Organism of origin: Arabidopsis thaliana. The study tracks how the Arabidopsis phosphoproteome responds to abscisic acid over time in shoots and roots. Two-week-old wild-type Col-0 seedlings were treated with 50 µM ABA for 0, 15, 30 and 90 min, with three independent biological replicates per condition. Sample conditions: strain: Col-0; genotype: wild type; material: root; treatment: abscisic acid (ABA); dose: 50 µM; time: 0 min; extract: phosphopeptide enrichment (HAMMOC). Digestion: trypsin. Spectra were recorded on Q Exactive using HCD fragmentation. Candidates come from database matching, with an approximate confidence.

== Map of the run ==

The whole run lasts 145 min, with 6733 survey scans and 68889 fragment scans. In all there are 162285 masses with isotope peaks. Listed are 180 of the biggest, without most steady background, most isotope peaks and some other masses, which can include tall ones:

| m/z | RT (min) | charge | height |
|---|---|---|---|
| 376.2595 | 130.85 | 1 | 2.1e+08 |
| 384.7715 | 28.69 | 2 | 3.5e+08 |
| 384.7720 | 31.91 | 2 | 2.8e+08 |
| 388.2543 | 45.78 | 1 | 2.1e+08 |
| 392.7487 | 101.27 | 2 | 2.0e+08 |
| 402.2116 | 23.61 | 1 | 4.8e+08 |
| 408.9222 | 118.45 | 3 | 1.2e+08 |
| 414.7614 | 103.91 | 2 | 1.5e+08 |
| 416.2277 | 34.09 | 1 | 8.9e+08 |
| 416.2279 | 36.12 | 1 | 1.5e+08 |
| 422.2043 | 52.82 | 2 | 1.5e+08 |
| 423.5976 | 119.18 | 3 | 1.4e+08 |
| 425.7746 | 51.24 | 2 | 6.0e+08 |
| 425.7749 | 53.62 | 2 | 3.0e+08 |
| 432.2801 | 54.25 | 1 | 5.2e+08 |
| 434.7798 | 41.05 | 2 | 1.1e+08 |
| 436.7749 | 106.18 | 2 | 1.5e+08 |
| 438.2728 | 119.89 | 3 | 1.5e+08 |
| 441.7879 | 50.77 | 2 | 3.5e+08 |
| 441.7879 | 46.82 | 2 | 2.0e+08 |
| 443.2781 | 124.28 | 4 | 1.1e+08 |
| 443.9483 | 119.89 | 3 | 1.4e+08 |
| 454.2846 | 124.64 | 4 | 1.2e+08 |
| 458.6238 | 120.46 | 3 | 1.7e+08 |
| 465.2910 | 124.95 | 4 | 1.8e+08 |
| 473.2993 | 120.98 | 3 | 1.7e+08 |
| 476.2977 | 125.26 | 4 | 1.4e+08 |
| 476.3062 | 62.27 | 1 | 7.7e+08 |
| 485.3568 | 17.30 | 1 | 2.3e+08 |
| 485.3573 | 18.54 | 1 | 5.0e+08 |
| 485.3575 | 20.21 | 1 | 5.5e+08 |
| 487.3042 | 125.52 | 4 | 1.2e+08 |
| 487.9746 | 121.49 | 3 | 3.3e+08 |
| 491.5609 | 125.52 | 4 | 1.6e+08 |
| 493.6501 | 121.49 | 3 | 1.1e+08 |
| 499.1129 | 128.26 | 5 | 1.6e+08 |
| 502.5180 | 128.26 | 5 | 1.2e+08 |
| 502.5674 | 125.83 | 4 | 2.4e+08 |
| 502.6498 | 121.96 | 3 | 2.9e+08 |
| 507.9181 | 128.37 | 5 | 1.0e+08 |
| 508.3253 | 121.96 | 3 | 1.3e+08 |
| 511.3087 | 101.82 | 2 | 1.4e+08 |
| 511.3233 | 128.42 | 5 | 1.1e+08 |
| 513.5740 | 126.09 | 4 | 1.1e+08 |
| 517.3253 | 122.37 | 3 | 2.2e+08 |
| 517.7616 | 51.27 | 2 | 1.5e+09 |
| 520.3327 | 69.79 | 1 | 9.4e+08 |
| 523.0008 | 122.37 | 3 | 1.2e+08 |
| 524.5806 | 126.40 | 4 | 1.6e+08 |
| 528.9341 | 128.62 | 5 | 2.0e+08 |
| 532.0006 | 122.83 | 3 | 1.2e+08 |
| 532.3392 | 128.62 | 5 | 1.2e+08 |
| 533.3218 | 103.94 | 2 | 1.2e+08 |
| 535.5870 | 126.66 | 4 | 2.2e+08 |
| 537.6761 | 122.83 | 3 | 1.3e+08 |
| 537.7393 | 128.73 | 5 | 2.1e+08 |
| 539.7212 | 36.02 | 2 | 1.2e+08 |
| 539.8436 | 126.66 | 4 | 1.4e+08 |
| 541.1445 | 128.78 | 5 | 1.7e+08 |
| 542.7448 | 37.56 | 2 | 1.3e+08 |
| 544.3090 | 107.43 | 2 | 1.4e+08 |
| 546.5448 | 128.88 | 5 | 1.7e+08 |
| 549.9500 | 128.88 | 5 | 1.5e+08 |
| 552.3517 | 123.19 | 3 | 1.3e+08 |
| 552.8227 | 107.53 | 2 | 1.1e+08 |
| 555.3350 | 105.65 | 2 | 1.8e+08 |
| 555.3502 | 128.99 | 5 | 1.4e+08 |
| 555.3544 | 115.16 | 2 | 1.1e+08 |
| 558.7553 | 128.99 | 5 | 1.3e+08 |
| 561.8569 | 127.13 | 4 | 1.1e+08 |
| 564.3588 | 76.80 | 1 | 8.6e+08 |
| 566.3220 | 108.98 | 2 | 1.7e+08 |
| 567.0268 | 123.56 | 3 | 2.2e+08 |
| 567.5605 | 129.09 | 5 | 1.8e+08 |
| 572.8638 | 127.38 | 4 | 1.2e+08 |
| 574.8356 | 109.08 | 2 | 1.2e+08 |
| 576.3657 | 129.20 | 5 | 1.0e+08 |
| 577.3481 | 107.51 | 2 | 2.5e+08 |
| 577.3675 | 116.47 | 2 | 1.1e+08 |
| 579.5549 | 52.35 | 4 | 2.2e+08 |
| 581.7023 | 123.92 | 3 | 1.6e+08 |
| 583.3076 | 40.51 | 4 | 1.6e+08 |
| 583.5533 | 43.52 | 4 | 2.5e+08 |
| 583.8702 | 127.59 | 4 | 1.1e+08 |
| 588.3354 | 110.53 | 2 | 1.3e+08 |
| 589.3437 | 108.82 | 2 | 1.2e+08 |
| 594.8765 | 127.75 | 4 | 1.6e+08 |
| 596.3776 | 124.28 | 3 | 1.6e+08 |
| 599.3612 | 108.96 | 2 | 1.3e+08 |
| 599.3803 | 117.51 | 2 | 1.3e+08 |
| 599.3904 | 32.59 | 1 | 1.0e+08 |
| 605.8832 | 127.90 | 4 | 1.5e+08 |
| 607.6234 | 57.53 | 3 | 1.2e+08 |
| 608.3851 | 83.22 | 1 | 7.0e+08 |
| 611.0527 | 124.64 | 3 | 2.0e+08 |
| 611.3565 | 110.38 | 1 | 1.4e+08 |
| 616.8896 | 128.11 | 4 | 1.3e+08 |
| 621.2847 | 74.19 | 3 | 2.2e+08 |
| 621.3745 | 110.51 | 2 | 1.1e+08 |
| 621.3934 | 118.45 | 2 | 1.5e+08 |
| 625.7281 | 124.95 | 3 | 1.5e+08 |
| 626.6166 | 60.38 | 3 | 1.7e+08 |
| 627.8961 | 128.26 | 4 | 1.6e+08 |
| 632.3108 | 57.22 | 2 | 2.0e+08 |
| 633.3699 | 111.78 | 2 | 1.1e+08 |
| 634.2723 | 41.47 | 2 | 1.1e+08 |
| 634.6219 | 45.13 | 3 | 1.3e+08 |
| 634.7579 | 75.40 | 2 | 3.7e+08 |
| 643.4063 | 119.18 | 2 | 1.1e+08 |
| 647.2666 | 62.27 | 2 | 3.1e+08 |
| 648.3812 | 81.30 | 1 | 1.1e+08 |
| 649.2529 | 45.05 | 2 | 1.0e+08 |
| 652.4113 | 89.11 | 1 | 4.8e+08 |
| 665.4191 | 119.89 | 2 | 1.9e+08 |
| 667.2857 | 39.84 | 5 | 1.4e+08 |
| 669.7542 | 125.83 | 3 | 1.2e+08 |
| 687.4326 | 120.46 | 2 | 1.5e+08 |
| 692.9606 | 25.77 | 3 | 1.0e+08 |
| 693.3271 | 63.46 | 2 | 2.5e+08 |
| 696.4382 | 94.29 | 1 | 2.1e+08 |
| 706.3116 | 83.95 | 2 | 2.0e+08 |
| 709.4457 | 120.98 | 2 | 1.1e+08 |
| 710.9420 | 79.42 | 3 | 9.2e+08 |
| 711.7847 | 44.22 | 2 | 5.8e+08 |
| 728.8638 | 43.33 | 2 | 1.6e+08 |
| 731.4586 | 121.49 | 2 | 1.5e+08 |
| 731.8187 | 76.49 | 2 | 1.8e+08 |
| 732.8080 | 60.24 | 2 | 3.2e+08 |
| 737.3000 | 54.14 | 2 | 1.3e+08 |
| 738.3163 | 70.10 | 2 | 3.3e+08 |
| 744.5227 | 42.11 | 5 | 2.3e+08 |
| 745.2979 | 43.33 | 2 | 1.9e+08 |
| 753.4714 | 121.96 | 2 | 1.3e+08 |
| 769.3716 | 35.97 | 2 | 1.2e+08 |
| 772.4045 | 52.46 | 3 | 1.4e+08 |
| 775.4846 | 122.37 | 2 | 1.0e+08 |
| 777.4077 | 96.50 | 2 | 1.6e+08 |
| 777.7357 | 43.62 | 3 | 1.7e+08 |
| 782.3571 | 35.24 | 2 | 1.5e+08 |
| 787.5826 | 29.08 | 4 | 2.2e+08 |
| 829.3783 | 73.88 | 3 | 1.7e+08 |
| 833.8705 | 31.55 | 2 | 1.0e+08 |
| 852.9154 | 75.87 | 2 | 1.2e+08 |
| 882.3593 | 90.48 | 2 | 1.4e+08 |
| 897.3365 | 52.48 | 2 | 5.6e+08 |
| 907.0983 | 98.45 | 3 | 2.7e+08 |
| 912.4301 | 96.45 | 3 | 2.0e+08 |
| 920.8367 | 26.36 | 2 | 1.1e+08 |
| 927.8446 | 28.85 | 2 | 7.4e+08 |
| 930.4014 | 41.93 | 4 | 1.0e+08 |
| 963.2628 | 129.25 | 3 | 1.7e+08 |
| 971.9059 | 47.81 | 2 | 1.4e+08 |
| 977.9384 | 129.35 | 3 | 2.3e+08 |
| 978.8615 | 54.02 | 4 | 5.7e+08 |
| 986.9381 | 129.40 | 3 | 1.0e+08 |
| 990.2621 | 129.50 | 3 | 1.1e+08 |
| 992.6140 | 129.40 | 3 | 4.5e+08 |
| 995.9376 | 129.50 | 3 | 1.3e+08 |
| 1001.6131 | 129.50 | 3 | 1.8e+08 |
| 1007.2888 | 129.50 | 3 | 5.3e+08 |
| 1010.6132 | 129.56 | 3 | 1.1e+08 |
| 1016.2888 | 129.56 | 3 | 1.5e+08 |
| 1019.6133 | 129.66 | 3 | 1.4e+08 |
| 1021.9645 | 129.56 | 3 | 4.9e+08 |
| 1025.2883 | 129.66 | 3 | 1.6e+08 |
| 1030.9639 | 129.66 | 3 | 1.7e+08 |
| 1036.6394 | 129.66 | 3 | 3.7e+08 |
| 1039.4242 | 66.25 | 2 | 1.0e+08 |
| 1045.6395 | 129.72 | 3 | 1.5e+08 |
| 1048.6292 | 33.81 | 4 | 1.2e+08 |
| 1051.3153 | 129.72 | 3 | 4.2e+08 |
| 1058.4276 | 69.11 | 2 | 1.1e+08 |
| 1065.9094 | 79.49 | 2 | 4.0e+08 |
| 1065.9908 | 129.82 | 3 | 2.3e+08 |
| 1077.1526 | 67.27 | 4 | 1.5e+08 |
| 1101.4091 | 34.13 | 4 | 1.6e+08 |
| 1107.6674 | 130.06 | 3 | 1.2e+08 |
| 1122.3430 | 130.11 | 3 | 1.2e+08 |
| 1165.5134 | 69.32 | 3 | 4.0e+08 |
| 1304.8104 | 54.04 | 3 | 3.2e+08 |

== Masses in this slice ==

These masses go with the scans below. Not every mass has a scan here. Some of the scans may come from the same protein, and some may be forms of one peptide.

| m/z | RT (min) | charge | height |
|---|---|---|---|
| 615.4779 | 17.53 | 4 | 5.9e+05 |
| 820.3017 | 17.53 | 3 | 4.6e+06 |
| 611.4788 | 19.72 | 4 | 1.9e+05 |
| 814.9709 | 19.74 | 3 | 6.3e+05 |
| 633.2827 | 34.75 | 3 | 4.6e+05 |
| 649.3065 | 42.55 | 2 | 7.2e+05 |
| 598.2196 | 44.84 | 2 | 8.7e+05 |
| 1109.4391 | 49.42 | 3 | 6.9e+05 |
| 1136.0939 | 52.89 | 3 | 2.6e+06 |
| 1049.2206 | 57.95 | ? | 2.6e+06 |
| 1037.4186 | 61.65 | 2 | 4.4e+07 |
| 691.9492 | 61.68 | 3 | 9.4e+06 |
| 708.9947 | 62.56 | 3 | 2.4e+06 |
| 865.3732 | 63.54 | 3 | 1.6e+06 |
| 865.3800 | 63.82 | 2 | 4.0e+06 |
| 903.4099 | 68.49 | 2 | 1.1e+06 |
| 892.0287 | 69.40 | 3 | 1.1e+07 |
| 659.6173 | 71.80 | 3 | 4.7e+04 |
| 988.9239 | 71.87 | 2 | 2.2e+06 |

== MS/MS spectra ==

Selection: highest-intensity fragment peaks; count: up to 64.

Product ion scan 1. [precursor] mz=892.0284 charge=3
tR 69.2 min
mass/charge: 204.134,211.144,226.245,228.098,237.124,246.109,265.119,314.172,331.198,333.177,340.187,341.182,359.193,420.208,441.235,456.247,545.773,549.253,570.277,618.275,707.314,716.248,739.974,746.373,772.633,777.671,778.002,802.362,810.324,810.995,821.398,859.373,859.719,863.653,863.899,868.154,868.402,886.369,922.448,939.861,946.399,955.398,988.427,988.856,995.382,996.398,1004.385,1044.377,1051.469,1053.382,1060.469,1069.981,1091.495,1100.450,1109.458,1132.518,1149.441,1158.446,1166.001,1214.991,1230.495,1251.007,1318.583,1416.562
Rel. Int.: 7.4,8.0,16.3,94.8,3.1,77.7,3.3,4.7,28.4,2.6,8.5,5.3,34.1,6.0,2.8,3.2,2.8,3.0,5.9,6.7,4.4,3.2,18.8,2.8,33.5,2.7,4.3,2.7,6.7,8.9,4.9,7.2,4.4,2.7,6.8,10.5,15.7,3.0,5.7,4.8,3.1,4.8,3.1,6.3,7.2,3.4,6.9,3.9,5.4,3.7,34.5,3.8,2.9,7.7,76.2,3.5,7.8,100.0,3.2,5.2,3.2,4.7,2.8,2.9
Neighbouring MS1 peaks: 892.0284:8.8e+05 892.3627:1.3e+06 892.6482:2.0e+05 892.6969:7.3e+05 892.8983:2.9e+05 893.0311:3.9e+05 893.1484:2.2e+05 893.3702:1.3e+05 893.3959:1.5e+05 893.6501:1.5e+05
Putative peptide: SSALPIETEYS[Phospho]GEAGEEKS[Phospho]ESEGK [0.45]; alternatively SSALPIET[Phospho]EYSGEAGEEKS[Phospho]ESEGK [0.45]; alternatively SSALPIETEY[Phospho]SGEAGEEKS[Phospho]ESEGK [0.05]
The peaks do not settle the modification site.
Protein: Uncharacterized protein (At5g47690, A0A178U9B2)
Ions assigned under the best match:
- y2, 204.134
- y3, 333.177
- y4, 420.208
- y5, 549.253
- y6, 716.248
- y11, 1230.495
- y13, 1416.562
- y17++, 988.856
- y18++, 1053.382
- y20++, 1158.446
- y21++, 1214.991
- y21+++, 810.324
- b3, 246.109
- b4, 359.193
- b5, 456.247
- y6-H3PO4, 618.275
- y7-H3PO4, 746.373
- y11-H3PO4, 1132.518
- y13-H3PO4, 1318.583
- y17-H3PO4++, 939.861
- y18-H3PO4++, 1004.385
- y18-H2O++, 1044.377
- y20-H3PO4++, 1109.458
- y20-H2O++, 1149.441
- y21-H3PO4++, 1166.001
- b3-H2O, 228.098
- b4-H2O, 341.182
- a4, 331.198
- precursor-H3PO4+++, 859.373
- int(LP), 211.144
- int(PIE), 340.187
- int(PIET), 441.235
- int(PIETE), 570.277

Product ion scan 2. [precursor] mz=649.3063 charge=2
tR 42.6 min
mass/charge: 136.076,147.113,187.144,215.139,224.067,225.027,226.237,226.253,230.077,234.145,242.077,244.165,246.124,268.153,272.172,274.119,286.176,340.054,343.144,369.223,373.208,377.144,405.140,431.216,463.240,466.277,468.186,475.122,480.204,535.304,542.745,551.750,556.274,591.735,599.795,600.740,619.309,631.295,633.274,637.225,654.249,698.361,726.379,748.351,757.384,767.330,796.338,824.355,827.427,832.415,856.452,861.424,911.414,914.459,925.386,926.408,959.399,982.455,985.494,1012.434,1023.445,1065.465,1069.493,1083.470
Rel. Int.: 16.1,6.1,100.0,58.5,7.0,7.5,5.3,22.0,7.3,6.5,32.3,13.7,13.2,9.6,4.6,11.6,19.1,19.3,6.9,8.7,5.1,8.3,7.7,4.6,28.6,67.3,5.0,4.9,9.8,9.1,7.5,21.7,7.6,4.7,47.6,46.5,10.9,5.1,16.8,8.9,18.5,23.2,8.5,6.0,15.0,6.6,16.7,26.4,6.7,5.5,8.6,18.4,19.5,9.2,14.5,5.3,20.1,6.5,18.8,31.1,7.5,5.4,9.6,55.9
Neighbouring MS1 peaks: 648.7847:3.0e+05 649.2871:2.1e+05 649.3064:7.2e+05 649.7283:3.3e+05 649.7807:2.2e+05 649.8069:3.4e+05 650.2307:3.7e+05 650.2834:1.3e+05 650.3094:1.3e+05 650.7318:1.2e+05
Putative peptide: TLASTGLGEGS[Phospho]PK [0.99]
Protein: a variant or close relative of Serine/threonine-protein kinase PRP4 homolog (PRP4KA, Q8RWN3)
Ions assigned:
- y1, 147.113
- y2, 244.165
- y4, 468.186
- y6, 654.249
- y7, 767.330
- y8, 824.355
- y10, 1012.434
- y11, 1083.470
- b2, 215.139
- b3, 286.176
- b4, 373.208
- y6-H3PO4, 556.274
- y6-NH3, 637.225
- y8-H3PO4, 726.379
- y9-H3PO4, 827.427
- y10-H3PO4, 914.459
- y11-H3PO4, 985.494
- y11-H2O, 1065.465
- a2, 187.144

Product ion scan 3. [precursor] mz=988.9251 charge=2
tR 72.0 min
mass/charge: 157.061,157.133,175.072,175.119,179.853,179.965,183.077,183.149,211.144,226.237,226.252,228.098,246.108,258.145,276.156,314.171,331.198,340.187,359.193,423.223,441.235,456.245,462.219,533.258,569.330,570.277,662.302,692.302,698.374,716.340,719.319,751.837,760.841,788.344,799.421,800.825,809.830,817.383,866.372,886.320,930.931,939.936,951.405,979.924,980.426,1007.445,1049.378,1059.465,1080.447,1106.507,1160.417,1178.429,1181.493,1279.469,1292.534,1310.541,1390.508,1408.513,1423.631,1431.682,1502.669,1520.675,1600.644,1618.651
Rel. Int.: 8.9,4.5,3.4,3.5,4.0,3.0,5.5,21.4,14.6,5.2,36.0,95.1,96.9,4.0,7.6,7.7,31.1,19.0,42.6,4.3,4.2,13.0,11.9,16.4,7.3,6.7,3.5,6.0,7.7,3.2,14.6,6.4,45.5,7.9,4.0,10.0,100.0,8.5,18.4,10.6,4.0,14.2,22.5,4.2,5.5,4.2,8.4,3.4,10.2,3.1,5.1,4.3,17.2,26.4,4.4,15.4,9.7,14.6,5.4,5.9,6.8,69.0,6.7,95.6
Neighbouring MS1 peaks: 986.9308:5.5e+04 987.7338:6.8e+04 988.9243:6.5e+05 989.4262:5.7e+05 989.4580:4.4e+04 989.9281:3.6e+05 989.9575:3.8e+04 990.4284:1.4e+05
Putative peptide: SSALPIETEYS[Phospho]GEAGEEK [0.99]
Protein: Uncharacterized protein (At5g47690, A0A178U9B2)
Ions assigned:
- y2, 276.156
- y4, 462.219
- y5, 533.258
- y6, 662.302
- y7, 719.319
- y8, 886.320
- y9, 1049.378
- y10, 1178.429
- y11, 1279.469
- y12, 1408.513
- y14, 1618.651
- y14++, 809.830
- y15++, 866.372
- b2, 175.072
- b3, 246.108
- b4, 359.193
- b5, 456.245
- b6, 569.330
- b7, 698.374
- b8, 799.421
- y2-H2O, 258.145
- y8-H3PO4, 788.344
- y9-H3PO4, 951.405
- y10-H3PO4, 1080.447
- y10-H2O, 1160.417
- y11-H3PO4, 1181.493
- y12-H3PO4, 1310.541
- y12-H2O, 1390.508
- y13-H3PO4, 1423.631
- y14-H3PO4, 1520.675
- y14-H2O, 1600.644
- y14-H3PO4++, 760.841
- y14-H2O++, 800.825
- y15-H3PO4++, 817.383
- b2-H2O, 157.061
- b3-H2O, 228.098
- a4, 331.198
- precursor-H3PO4++, 939.936
- precursor-H2O++, 979.924
- int(LP-CO), 183.149
- int(LP), 211.144
- int(PIE), 340.187
- int(PIET), 441.235
- int(PIETE), 570.277
- precursor-H2O++ isotope, 980.426

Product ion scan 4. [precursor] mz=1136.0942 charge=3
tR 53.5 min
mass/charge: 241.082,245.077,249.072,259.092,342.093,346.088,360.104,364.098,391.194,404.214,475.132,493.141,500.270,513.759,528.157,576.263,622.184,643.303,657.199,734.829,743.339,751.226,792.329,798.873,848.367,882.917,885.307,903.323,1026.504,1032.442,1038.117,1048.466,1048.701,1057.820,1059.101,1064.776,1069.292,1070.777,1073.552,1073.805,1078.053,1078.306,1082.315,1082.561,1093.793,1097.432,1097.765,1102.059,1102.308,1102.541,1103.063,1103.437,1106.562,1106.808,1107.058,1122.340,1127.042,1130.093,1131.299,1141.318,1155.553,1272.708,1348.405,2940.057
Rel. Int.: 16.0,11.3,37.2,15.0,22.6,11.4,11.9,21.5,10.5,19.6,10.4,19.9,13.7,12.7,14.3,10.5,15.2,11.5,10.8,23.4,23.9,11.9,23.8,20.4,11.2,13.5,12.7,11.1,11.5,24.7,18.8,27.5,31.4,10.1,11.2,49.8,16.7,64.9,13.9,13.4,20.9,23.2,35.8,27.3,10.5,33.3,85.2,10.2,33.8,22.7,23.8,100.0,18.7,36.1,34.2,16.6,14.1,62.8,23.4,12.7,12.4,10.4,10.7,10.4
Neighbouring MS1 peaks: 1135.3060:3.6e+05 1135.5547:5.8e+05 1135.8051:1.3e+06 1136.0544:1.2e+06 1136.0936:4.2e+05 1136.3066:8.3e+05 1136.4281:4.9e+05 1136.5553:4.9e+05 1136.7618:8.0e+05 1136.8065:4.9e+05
Putative peptide: EGEDDEEVVNKEEDLQEAKT[Phospho]ES[Phospho]S[Phospho]GDAEGK [0.55]; alternatively something unlisted [0.45]
Protein: Uncharacterized protein (At5g47690, A0A178U9B2), if the peptide is right
Ions assigned:
- y4, 404.214
- y6, 576.263
- y11, 1348.405
- b8, 903.323
- y10-H3PO4, 1122.340
- b5-H2O, 528.157
- b6-H2O, 657.199
- b8-H2O, 885.307
- precursor-H3PO4+++, 1103.437
- precursor-H2O+++, 1130.093

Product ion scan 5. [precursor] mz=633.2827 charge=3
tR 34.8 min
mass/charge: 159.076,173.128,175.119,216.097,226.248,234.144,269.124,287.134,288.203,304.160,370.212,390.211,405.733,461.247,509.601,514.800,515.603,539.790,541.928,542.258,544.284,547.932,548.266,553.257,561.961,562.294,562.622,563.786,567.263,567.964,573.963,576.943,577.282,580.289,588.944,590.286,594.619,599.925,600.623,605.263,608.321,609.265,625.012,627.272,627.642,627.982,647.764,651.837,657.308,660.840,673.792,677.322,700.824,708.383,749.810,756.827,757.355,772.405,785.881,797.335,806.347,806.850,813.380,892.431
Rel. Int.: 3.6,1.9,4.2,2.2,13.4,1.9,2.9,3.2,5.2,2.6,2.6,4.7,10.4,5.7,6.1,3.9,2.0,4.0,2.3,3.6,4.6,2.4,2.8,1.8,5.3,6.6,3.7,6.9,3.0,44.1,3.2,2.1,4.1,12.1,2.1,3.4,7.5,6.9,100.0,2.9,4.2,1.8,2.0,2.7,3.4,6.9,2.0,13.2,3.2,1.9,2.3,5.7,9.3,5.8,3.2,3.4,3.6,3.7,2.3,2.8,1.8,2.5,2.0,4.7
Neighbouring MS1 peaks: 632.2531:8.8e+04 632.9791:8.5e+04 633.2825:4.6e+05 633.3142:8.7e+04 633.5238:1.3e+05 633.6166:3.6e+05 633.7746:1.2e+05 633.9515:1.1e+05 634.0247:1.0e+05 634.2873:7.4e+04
Putative peptide: ASQLSHANT[Phospho]AREPS[Phospho]LR [0.95]; alternatively ASQLS[Phospho]HANTAREPS[Phospho]LR [0.05]
The peaks do not settle the modification site.
Protein: Phosphatidylinositol-3-phosphatase SAC1 (SAC1, Q7XZU3)
Ions assigned under the best match:
- y1, 175.119
- y2, 288.203
- y12++, 749.810
- y13++, 806.347
- b2, 159.076
- b3, 287.134
- b11++, 609.265
- b12++, 673.792
- y6-H3PO4++, 370.212
- y7-H3PO4++, 405.733
- y9-H3PO4++, 553.257
- y11-H3PO4++, 657.308
- y12-H3PO4++, 700.824
- y13-H3PO4++, 757.355
- y13-H2O++, 797.335
- b3-H2O, 269.124
- b9-H3PO4, 892.431
- b14-H3PO4++, 756.827
- b15-H3PO4++, 813.380
- precursor-H3PO4+++, 600.623
- precursor-H2O+++, 627.272
- int(SQ), 216.097
- y13++ isotope, 806.850

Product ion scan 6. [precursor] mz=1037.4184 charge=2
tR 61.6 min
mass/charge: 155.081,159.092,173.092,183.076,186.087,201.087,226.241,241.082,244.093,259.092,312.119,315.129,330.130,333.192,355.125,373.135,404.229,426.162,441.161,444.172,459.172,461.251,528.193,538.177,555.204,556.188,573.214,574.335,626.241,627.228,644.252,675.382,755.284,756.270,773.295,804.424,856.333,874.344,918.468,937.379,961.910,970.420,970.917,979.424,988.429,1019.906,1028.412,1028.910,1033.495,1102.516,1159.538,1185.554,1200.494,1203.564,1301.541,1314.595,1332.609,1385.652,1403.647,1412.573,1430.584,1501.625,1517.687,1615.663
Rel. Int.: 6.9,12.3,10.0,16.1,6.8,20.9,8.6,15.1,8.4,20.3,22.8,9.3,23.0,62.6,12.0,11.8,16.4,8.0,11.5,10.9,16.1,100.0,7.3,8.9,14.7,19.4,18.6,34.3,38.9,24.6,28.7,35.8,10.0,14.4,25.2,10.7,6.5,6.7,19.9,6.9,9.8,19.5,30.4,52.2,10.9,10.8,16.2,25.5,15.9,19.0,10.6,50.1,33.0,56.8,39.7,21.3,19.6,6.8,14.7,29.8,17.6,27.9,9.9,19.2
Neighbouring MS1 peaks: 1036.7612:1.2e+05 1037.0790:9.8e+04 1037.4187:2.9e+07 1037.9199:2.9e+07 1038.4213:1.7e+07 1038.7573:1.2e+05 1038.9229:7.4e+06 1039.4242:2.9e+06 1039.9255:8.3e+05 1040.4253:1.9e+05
Putative peptide: EAEENAETS[Phospho]DNETLGAWK [0.99]
Protein: Uncharacterized protein (At5g47690, A0A178U9B2)
Ions assigned:
- y2, 333.192
- y3, 404.229
- y4, 461.251
- y5, 574.335
- y6, 675.382
- y7, 804.424
- y8, 918.468
- y9, 1033.495
- y10, 1200.494
- y11, 1301.541
- y12, 1430.584
- y13, 1501.625
- y14, 1615.663
- y16++, 937.379
- b2, 201.087
- b3, 330.130
- b4, 459.172
- b5, 573.214
- b6, 644.252
- b7, 773.295
- b8, 874.344
- y10-H3PO4, 1102.516
- y11-H3PO4, 1203.564
- y12-H3PO4, 1332.609
- y12-H2O, 1412.573
- y13-H3PO4, 1403.647
- y14-H3PO4, 1517.687
- b2-H2O, 183.076
- b3-H2O, 312.119
- b4-H2O, 441.161
- b5-H2O, 555.204
- b5-NH3, 556.188
- b6-H2O, 626.241
- b6-NH3, 627.228
- b7-H2O, 755.284
- b7-NH3, 756.270
- b8-H2O, 856.333
- a2, 173.092
- precursor-H3PO4++, 988.429
- precursor-H2O++, 1028.412
- precursor-NH3++, 1028.910
- int(NA), 186.087
- int(EE-H2O), 241.082
- int(EN), 244.093
- int(EE), 259.092
- int(ENA), 315.129
- int(EEN-H2O), 355.125
- int(EEN), 373.135
- int(AEEN), 444.172
- immonium W, 159.092

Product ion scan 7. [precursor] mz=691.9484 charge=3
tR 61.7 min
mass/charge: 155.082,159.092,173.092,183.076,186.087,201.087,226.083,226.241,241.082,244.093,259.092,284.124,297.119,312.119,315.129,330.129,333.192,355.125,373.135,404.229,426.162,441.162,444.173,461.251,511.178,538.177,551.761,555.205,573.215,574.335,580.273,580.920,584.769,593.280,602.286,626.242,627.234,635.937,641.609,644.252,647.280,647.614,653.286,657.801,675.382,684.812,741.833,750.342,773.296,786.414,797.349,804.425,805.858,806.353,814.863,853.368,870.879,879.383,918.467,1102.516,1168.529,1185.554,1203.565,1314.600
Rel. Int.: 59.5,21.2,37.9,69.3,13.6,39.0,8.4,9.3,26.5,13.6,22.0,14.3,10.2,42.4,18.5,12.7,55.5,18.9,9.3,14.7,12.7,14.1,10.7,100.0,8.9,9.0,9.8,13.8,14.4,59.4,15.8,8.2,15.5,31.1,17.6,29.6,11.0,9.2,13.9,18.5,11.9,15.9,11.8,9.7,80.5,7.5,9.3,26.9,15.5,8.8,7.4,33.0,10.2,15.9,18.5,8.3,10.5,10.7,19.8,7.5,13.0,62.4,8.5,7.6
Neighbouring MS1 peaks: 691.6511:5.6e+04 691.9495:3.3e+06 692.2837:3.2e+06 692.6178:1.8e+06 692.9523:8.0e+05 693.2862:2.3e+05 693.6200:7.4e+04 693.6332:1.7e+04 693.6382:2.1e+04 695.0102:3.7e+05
The same neutral mass as scan 6, at another charge and at about the same time. The peaks in common include scan 6's b7, y2, y3, y4, y5, y6, y7 and y8.
Putative peptide: EAEENAETS[Phospho]DNETLGAWK [0.98]
Protein: Uncharacterized protein (At5g47690, A0A178U9B2)
Ions assigned:
- y2, 333.192
- y3, 404.229
- y4, 461.251
- y5, 574.335
- y6, 675.382
- y7, 804.425
- y8, 918.467
- b2, 201.087
- b3, 330.129
- b5, 573.215
- b6, 644.252
- b7, 773.296
- y7-H2O, 786.414
- y10-H3PO4, 1102.516
- y10-H3PO4++, 551.761
- y11-H3PO4, 1203.565
- y11-H3PO4++, 602.286
- b2-H2O, 183.076
- b3-H2O, 312.119
- b4-H2O, 441.162
- b5-H2O, 555.205
- b6-H2O, 626.242
- a2, 173.092
- int(NA), 186.087
- int(EN-H2O), 226.083
- int(EE-H2O), 241.082
- int(EN), 244.093
- int(EE), 259.092
- int(ENA-H2O), 297.119
- int(ENA), 315.129
- int(EEN-H2O), 355.125
- int(EEN), 373.135
- int(AEEN), 444.173
- immonium W, 159.092

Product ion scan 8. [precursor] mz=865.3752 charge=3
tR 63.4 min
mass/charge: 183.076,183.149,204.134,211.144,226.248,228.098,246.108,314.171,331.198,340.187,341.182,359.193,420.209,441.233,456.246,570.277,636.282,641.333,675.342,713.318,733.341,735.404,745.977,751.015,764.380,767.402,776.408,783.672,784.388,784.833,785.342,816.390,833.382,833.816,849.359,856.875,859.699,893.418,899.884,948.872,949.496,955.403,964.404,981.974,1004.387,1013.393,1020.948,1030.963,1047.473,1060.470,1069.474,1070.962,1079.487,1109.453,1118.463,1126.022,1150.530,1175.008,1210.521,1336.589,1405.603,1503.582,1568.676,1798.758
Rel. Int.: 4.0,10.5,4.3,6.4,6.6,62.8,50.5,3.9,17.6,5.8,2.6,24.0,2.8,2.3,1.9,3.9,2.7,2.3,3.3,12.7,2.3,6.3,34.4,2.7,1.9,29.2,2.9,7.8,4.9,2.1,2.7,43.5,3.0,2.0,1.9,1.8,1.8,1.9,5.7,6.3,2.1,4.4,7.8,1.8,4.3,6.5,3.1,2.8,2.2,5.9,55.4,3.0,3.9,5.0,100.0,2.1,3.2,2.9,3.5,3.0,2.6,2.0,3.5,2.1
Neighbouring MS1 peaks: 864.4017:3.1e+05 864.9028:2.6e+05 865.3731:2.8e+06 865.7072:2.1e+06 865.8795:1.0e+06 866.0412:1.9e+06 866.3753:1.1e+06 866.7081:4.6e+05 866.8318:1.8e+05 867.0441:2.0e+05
Against scan 3, the neutral mass is about 617.27 Da heavier. Recurring here: that scan's b3, b4 and b5. Shifted by that mass: scan 3's y2 to 893.418 (y8 here), y4 to 1079.487 (y10 here), y5 to 1150.530 (y11 here), y7 to 1336.589 (y13 here), y8 to 1503.582 (y14 here).
Putative peptide: SSALPIETEYS[Phospho]GEAGEEKSESEGK [0.99]
Protein: Uncharacterized protein (At5g47690, A0A178U9B2)
Ions assigned:
- y2, 204.134
- y4, 420.209
- y6, 636.282
- y7, 764.380
- y8, 893.418
- y10, 1079.487
- y11, 1150.530
- y13, 1336.589
- y14, 1503.582
- y17++, 948.872
- y18++, 1013.393
- y20++, 1118.463
- y21++, 1175.008
- y21+++, 783.672
- y22++, 1210.521
- b3, 246.108
- b4, 359.193
- b5, 456.246
- y14-H3PO4, 1405.603
- y15-H3PO4, 1568.676
- y15-H3PO4++, 784.833
- y16-H3PO4++, 849.359
- y17-H3PO4, 1798.758
- y17-H3PO4++, 899.884
- y18-H3PO4++, 964.404
- y18-H2O++, 1004.387
- y19-H3PO4++, 1020.948
- y20-H3PO4++, 1069.474
- y20-H2O++, 1109.453
- y21-H3PO4++, 1126.022
- b3-H2O, 228.098
- b4-H2O, 341.182
- a4, 331.198
- precursor-NH3+++, 859.699
- int(LP-CO), 183.149
- int(LP), 211.144
- int(PIE), 340.187
- int(PIET), 441.233
- int(PIETE), 570.277
- int(PIETEY), 733.341
- y15-H3PO4++ isotope, 785.342

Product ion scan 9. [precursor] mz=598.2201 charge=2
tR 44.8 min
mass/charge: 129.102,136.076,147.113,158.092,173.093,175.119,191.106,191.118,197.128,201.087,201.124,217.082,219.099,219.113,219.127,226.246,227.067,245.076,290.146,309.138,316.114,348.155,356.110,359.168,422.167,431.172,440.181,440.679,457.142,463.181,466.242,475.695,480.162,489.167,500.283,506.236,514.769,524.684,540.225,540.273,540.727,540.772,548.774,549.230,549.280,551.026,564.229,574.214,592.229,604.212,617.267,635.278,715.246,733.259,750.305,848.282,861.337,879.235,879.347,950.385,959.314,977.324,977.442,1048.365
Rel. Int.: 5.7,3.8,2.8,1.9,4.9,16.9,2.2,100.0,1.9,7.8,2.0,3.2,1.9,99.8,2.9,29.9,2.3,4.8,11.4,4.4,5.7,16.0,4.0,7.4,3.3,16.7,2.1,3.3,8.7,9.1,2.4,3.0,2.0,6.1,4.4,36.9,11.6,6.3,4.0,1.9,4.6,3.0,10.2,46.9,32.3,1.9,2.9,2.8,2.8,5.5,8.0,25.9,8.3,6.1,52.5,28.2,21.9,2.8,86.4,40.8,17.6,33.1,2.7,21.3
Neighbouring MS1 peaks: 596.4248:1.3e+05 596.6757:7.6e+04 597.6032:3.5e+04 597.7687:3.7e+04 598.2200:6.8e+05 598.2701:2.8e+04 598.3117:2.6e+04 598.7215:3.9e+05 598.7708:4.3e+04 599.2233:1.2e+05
Putative peptide: FAEDEFS[Phospho]DR [0.99]
Protein: Serine/threonine-protein kinase PRP4 homolog (PRP4KA, Q8RWN3)
Ions assigned:
- y1, 175.119
- y2, 290.146
- y3, 457.142
- y4, 604.212
- y5, 733.259
- y6, 848.282
- y7, 977.324
- y7++, 489.167
- y8, 1048.365
- y8++, 524.684
- b2, 219.113
- b3, 348.155
- b4, 463.181
- b5, 592.229
- y1-NH3, 158.092
- y3-H3PO4, 359.168
- y4-H3PO4, 506.236
- y5-H3PO4, 635.278
- y5-H2O, 715.246
- y6-H3PO4, 750.305
- y7-H3PO4, 879.347
- y7-H2O, 959.314
- y7-H3PO4++, 440.181
- y7-H2O++, 480.162
- y8-H3PO4, 950.385
- y8-H3PO4++, 475.695
- b5-H2O, 574.214
- a2, 191.118
- a5, 564.229
- precursor-H3PO4++, 549.230
- int(AE-CO), 173.093
- int(AE), 201.087
- int(ED-CO), 217.082
- int(ED-H2O), 227.067
- int(ED), 245.076
- int(AED), 316.114

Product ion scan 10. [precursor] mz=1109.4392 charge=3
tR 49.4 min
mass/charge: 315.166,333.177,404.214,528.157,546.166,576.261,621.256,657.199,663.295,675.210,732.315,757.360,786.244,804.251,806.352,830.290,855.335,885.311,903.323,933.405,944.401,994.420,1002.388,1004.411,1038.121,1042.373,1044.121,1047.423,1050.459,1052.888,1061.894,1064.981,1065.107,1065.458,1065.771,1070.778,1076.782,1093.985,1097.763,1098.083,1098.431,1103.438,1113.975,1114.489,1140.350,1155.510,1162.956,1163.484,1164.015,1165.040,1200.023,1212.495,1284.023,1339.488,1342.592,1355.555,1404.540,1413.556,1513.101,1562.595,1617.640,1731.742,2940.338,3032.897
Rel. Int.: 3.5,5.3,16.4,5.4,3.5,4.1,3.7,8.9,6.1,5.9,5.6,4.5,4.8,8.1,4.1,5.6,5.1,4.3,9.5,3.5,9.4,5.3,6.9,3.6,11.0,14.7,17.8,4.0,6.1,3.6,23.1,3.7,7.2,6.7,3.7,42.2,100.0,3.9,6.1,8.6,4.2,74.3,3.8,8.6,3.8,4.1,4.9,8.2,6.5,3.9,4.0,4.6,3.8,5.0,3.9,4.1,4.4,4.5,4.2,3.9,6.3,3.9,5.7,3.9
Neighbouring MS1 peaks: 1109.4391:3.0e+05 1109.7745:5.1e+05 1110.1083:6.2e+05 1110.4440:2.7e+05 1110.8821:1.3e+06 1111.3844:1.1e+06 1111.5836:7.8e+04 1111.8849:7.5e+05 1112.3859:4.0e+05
Putative peptide: EGEDDEEVVNKEEDLQEAKT[Phospho]ES[Phospho]SGDAEGK [0.95]
Protein: Uncharacterized protein (At5g47690, A0A178U9B2)
Ions assigned:
- y3, 333.177
- y4, 404.214
- y6, 576.261
- y7, 663.295
- y8, 830.290
- y10, 1140.350
- y12, 1339.488
- y15++, 855.335
- y20++, 1162.956
- y21++, 1212.495
- y27+++, 1047.423
- b5, 546.166
- b6, 675.210
- b7, 804.251
- b8, 903.323
- b9, 1002.388
- b14, 1617.640
- b17++, 994.420
- b19++, 1093.985
- b24++, 1404.540
- y3-H2O, 315.166
- y8-H3PO4, 732.315
- y10-H3PO4, 1042.373
- y12-H3PO4++, 621.256
- y15-H3PO4++, 806.352
- y20-H3PO4++, 1113.975
- b5-H2O, 528.157
- b6-H2O, 657.199
- b7-H2O, 786.244
- b8-H2O, 885.311
- b10-H2O, 1098.431
- b12-H2O, 1355.555
- b21-H3PO4++, 1200.023
- b27-H3PO4++, 1513.101
- precursor-H3PO4+++, 1076.782
- precursor-H2O+++, 1103.438

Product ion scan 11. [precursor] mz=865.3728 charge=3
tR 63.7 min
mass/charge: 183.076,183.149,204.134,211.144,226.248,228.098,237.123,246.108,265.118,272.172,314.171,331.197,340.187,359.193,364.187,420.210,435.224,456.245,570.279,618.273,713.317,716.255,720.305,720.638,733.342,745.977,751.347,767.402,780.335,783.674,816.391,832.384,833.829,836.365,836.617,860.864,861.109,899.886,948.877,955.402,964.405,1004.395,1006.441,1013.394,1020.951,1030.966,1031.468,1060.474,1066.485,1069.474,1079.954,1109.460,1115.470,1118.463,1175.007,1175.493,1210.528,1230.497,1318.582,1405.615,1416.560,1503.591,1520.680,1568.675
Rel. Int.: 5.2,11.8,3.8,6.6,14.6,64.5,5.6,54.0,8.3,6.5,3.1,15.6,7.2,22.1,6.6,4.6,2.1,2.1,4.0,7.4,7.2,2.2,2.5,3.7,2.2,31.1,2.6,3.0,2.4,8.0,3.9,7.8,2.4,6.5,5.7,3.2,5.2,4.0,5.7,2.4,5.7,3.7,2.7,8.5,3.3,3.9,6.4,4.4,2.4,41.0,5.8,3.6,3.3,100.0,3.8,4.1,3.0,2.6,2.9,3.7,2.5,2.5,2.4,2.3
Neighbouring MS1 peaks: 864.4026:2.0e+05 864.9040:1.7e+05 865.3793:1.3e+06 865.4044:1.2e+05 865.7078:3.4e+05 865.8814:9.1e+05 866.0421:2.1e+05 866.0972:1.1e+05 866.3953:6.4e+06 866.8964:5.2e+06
Same precursor as scan 8 and at about the same time. A modification may sit on another residue here, which would move the fragments between the two sites. Recurring here: that scan's y4, y14, y17++, y18++, y20++, y21++, y21+++ and y22++.
Putative peptide: SSALPIETEYSGEAGEEKS[Phospho]ESEGK [0.95]
Protein: Uncharacterized protein (At5g47690, A0A178U9B2)
Ions assigned:
- y2, 204.134
- y4, 420.210
- y6, 716.255
- y11, 1230.497
- y13, 1416.560
- y14, 1503.591
- y15++, 833.829
- y17++, 948.877
- y18++, 1013.394
- y20++, 1118.463
- y21++, 1175.007
- y21+++, 783.674
- y22++, 1210.528
- y23+++, 836.365
- b3, 246.108
- b4, 359.193
- b5, 456.245
- y6-H3PO4, 618.273
- y13-H3PO4, 1318.582
- y14-H3PO4, 1405.615
- y15-H3PO4, 1568.675
- y17-H3PO4++, 899.886
- y18-H3PO4++, 964.405
- y18-H2O++, 1004.395
- y19-H3PO4++, 1020.951
- y20-H3PO4++, 1069.474
- y20-H2O++, 1109.460
- b3-H2O, 228.098
- a4, 331.197
- int(LP-CO), 183.149
- int(LP), 211.144
- int(PIE), 340.187
- int(PIETE), 570.279
- int(PIETEY), 733.342

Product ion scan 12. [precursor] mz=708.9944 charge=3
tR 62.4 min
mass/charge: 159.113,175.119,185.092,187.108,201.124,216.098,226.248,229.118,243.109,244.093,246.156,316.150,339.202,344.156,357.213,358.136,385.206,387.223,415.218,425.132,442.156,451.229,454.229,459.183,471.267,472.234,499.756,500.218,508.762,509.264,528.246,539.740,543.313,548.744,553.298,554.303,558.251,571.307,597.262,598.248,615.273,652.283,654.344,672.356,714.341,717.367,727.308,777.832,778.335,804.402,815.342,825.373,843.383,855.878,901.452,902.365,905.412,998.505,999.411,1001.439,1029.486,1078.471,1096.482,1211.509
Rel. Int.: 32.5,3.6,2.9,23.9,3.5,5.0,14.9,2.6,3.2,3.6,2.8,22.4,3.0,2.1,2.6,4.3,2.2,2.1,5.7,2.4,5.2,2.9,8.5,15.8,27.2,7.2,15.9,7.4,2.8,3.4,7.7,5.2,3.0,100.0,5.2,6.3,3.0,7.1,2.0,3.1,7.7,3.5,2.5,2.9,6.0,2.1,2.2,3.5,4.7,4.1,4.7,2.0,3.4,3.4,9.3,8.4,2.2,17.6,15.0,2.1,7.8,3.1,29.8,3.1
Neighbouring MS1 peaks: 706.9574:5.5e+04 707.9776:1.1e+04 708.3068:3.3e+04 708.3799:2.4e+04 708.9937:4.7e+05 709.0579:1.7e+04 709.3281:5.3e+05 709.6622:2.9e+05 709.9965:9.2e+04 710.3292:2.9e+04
Putative peptide: SVEVGVTNQDPPSYT[Phospho]PQAR [0.99]
Protein: Calcium-dependent protein kinase 9 (CPK9, Q38868)
Ions assigned:
- y1, 175.119
- y2, 246.156
- y4, 471.267
- y5, 652.283
- y6, 815.342
- y8++, 500.218
- y9, 1096.482
- y9++, 548.744
- y10, 1211.509
- y12++, 727.308
- y13++, 777.832
- y15++, 855.878
- y16++, 905.412
- b2, 187.108
- b3, 316.150
- b4, 415.218
- b6, 571.307
- b7, 672.356
- b10, 1029.486
- y5-H3PO4, 554.303
- y6-H3PO4, 717.367
- y7-H3PO4, 804.402
- y8-H3PO4, 901.452
- y8-H3PO4++, 451.229
- y9-H3PO4, 998.505
- y9-H2O, 1078.471
- y9-H3PO4++, 499.756
- y9-H2O++, 539.740
- b5-H2O, 454.229
- b6-H2O, 553.298
- b7-H2O, 654.344
- a2, 159.113
- a4, 387.223
- a6, 543.313
- int(PS), 185.092
- int(VT), 201.124
- int(TN), 216.098
- int(VE), 229.118
- int(NQ), 243.109
- int(QD), 244.093
- int(TNQ), 344.156
- int(VGVT), 357.213
- int(NQD), 358.136
- int(VEVG), 385.206
- int(TNQD), 459.183
- y13++ isotope, 778.335

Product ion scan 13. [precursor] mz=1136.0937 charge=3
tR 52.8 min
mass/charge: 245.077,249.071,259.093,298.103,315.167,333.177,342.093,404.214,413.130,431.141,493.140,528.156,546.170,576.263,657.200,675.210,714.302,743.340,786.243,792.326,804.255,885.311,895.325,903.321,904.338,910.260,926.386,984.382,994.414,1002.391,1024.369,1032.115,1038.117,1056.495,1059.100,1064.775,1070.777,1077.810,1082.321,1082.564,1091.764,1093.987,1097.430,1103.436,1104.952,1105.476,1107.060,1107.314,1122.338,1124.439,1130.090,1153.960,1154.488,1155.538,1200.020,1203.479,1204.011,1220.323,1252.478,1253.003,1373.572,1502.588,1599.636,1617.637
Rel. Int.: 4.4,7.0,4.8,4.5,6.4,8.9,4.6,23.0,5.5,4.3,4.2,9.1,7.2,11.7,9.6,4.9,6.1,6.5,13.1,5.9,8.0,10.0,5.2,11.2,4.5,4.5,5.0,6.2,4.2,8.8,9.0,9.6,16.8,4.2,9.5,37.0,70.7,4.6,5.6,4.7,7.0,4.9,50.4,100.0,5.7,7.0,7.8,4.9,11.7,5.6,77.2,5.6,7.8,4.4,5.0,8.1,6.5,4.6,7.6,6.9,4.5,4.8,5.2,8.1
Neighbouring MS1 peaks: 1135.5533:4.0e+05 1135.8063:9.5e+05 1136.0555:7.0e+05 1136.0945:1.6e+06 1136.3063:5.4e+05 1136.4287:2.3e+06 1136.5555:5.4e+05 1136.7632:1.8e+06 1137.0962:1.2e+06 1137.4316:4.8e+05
Against scan 10, the neutral mass is about 79.96 Da heavier. The peaks in common include that scan's b8, b9, b14, b17++, b19++, y3, y4 and y6. Moved by the same mass, divided by the ion's charge: scan 10's y8 to 910.260, y10 to 1220.323, y15++ to 895.325, y21++ to 1252.478.
Putative peptide: EGEDDEEVVNKEEDLQEAKT[Phospho]ES[Phospho]S[Phospho]GDAEGK [0.98]
Protein: Uncharacterized protein (At5g47690, A0A178U9B2)
Ions assigned:
- y3, 333.177
- y4, 404.214
- y6, 576.263
- y8, 910.260
- y10, 1220.323
- y15++, 895.325
- y21++, 1252.478
- b4, 431.141
- b5, 546.170
- b6, 675.210
- b7, 804.255
- b8, 903.321
- b9, 1002.391
- b12, 1373.572
- b14, 1617.637
- b17++, 994.414
- b19++, 1093.987
- y3-H2O, 315.167
- y10-H3PO4, 1122.338
- y20-H3PO4++, 1153.960
- b3-H2O, 298.103
- b4-H2O, 413.130
- b5-H2O, 528.156
- b6-H2O, 657.200
- b7-H2O, 786.243
- b8-H2O, 885.311
- b9-H2O, 984.382
- b14-H2O, 1599.636
- b21-H3PO4++, 1200.020
- precursor-H3PO4+++, 1103.436
- precursor-H2O+++, 1130.090
- int(ED), 245.077
- int(EE), 259.093

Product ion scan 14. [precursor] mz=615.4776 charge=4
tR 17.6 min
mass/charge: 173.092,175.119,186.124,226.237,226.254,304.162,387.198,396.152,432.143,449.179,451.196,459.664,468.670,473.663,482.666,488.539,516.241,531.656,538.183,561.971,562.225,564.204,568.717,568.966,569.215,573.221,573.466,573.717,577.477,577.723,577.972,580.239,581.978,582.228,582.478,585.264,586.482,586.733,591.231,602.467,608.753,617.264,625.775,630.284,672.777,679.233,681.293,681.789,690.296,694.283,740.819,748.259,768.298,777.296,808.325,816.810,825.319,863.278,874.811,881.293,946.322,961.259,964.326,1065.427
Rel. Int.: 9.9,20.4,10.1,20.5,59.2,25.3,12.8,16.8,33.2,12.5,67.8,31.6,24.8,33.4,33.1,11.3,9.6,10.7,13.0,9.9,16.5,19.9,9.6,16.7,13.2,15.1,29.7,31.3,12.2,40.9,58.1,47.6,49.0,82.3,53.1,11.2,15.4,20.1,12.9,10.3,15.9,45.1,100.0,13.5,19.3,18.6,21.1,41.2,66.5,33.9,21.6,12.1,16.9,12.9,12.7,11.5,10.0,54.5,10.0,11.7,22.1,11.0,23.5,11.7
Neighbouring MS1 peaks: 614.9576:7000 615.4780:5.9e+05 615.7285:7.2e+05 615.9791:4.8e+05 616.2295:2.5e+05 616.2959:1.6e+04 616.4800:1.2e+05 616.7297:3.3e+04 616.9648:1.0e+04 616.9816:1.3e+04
Putative peptide: EAEHDDS[Phospho]DTEGKQENNEM[Oxidation]ER [0.98]
Protein: Uncharacterized protein (At5g47690, A0A178U9B2)
Ions assigned:
- y1, 175.119
- y2, 304.162
- y3, 451.196
- y4, 580.239
- y5, 694.283
- y6, 808.325
- y8, 1065.427
- y10++, 625.775
- y11++, 690.296
- y12++, 740.819
- y3-CH4SO, 387.198
- y4-CH4SO, 516.241
- y4-H2O, 562.225
- y5-CH4SO, 630.284
- y6-NH3++, 396.152
- y10-NH3++, 617.264
- y11-H2O++, 681.293
- y11-NH3++, 681.789
- b4-H2O, 449.179
- b5-H2O, 564.204
- b6-H2O, 679.233
- b8-H3PO4, 881.293
- b8-H2O, 961.259
- b9-H2O++, 531.656
- a2, 173.092
- int(GK), 186.124

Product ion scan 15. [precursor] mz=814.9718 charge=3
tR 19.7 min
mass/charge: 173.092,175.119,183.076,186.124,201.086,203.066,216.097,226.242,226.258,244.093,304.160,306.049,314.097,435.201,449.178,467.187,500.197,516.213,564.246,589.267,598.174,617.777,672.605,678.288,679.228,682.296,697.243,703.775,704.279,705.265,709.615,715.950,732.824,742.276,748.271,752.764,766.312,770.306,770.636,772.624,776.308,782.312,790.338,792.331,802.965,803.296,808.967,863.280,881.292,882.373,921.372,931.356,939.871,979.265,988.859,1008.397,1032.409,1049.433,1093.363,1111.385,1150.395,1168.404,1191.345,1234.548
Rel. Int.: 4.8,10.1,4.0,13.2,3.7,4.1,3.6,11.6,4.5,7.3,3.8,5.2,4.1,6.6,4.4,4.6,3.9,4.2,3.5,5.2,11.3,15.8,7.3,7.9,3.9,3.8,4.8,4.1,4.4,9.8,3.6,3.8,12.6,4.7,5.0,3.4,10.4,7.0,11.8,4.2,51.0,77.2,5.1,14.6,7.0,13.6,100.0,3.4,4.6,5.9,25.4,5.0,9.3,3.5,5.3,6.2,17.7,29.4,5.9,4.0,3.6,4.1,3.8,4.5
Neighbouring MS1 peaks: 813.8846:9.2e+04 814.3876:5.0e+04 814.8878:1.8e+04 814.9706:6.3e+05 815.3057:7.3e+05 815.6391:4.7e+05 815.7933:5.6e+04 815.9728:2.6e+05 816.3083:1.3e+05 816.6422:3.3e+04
Against scan 14, the neutral mass is about 15.99 Da lighter. Shared peaks include scan 14's y1 and y2. Moved by the same mass: that scan's y3 to 435.201, y4 to 564.246, y5 to 678.288, y6 to 792.331, y8 to 1049.433.
Putative peptide: EAEHDDS[Phospho]DTEGKQENNEMER [0.99]
Protein: Uncharacterized protein (At5g47690, A0A178U9B2)
Ions assigned:
- y1, 175.119
- y2, 304.160
- y3, 435.201
- y4, 564.246
- y5, 678.288
- y6, 792.331
- y7, 921.372
- y8, 1049.433
- y9++, 589.267
- y10, 1234.548
- y10++, 617.777
- y11++, 682.296
- y12++, 732.824
- y13++, 790.338
- y15++, 931.356
- y16++, 988.859
- y17+++, 705.265
- b2, 201.086
- b4, 467.187
- b6, 697.243
- b8, 979.265
- y8-NH3, 1032.409
- y8-H2O++, 516.213
- y16-H3PO4++, 939.871
- y17-H3PO4++, 1008.397
- b2-H2O, 183.076
- b4-H2O, 449.178
- b6-H2O, 679.228
- b8-H3PO4, 881.292
- b10-H3PO4, 1111.385
- b10-H2O, 1191.345
- b11-H3PO4, 1168.404
- b13-H2O++, 752.764
- a2, 173.092
- precursor-H3PO4+++, 782.312
- precursor-H2O+++, 808.967
- int(GK), 186.124
- int(EN-CO), 216.097
- int(EN), 244.093

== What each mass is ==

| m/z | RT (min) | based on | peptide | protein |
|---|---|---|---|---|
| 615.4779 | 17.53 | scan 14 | EAEHDDS[Phospho]DTEGKQENNEM[Oxidation]ER | Uncharacterized protein (A0A178U9B2) |
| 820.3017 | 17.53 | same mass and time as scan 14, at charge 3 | EAEHDDS[Phospho]DTEGKQENNEM[Oxidation]ER | Uncharacterized protein (A0A178U9B2) |
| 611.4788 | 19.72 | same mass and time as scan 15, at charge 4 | EAEHDDS[Phospho]DTEGKQENNEMER | Uncharacterized protein (A0A178U9B2) |
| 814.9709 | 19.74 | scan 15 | EAEHDDS[Phospho]DTEGKQENNEMER | Uncharacterized protein (A0A178U9B2) |
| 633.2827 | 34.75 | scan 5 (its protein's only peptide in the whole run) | ASQLSHANT[Phospho]AREPS[Phospho]LR (site uncertain) | SAC1 (rests on one peptide) |
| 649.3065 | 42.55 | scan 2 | TLASTGLGEGS[Phospho]PK | a variant or close relative of PRP4KA |
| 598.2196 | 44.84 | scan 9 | FAEDEFS[Phospho]DR | PRP4KA |
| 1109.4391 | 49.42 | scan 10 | EGEDDEEVVNKEEDLQEAKT[Phospho]ES[Phospho]SGDAEGK | Uncharacterized protein (A0A178U9B2) |
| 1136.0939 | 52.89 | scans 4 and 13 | EGEDDEEVVNKEEDLQEAKT[Phospho]ES[Phospho]S[Phospho]GDAEGK | Uncharacterized protein (A0A178U9B2) |
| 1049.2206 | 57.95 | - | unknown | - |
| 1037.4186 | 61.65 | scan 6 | EAEENAETS[Phospho]DNETLGAWK | Uncharacterized protein (A0A178U9B2) |
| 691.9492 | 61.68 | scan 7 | EAEENAETS[Phospho]DNETLGAWK | Uncharacterized protein (A0A178U9B2) |
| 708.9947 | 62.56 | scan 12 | SVEVGVTNQDPPSYT[Phospho]PQAR | CPK9 |
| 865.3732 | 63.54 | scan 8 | SSALPIETEYS[Phospho]GEAGEEKSESEGK | Uncharacterized protein (A0A178U9B2) |
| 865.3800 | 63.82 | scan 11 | SSALPIETEYSGEAGEEKS[Phospho]ESEGK | Uncharacterized protein (A0A178U9B2) |
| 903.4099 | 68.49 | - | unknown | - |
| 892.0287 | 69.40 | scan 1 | SSALPIETEYS[Phospho]GEAGEEKS[Phospho]ESEGK (site uncertain) | Uncharacterized protein (A0A178U9B2) |
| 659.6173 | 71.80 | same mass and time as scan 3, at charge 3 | SSALPIETEYS[Phospho]GEAGEEK | Uncharacterized protein (A0A178U9B2) |
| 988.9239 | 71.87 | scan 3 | SSALPIETEYS[Phospho]GEAGEEK | Uncharacterized protein (A0A178U9B2) |

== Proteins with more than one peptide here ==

- Scans 1, 3, 6, 7, 8, 10, 11, 13, 14 and 15: 5 peptides of Uncharacterized protein (At5g47690, A0A178U9B2). These scans cover residues 1502-1525 and 1529-1595 of its 1607 residues. Scan 4 may belong here too.
- Scans 2 and 9: 2 peptides of Serine/threonine-protein kinase PRP4 homolog (PRP4KA, Q8RWN3) or of its close relatives.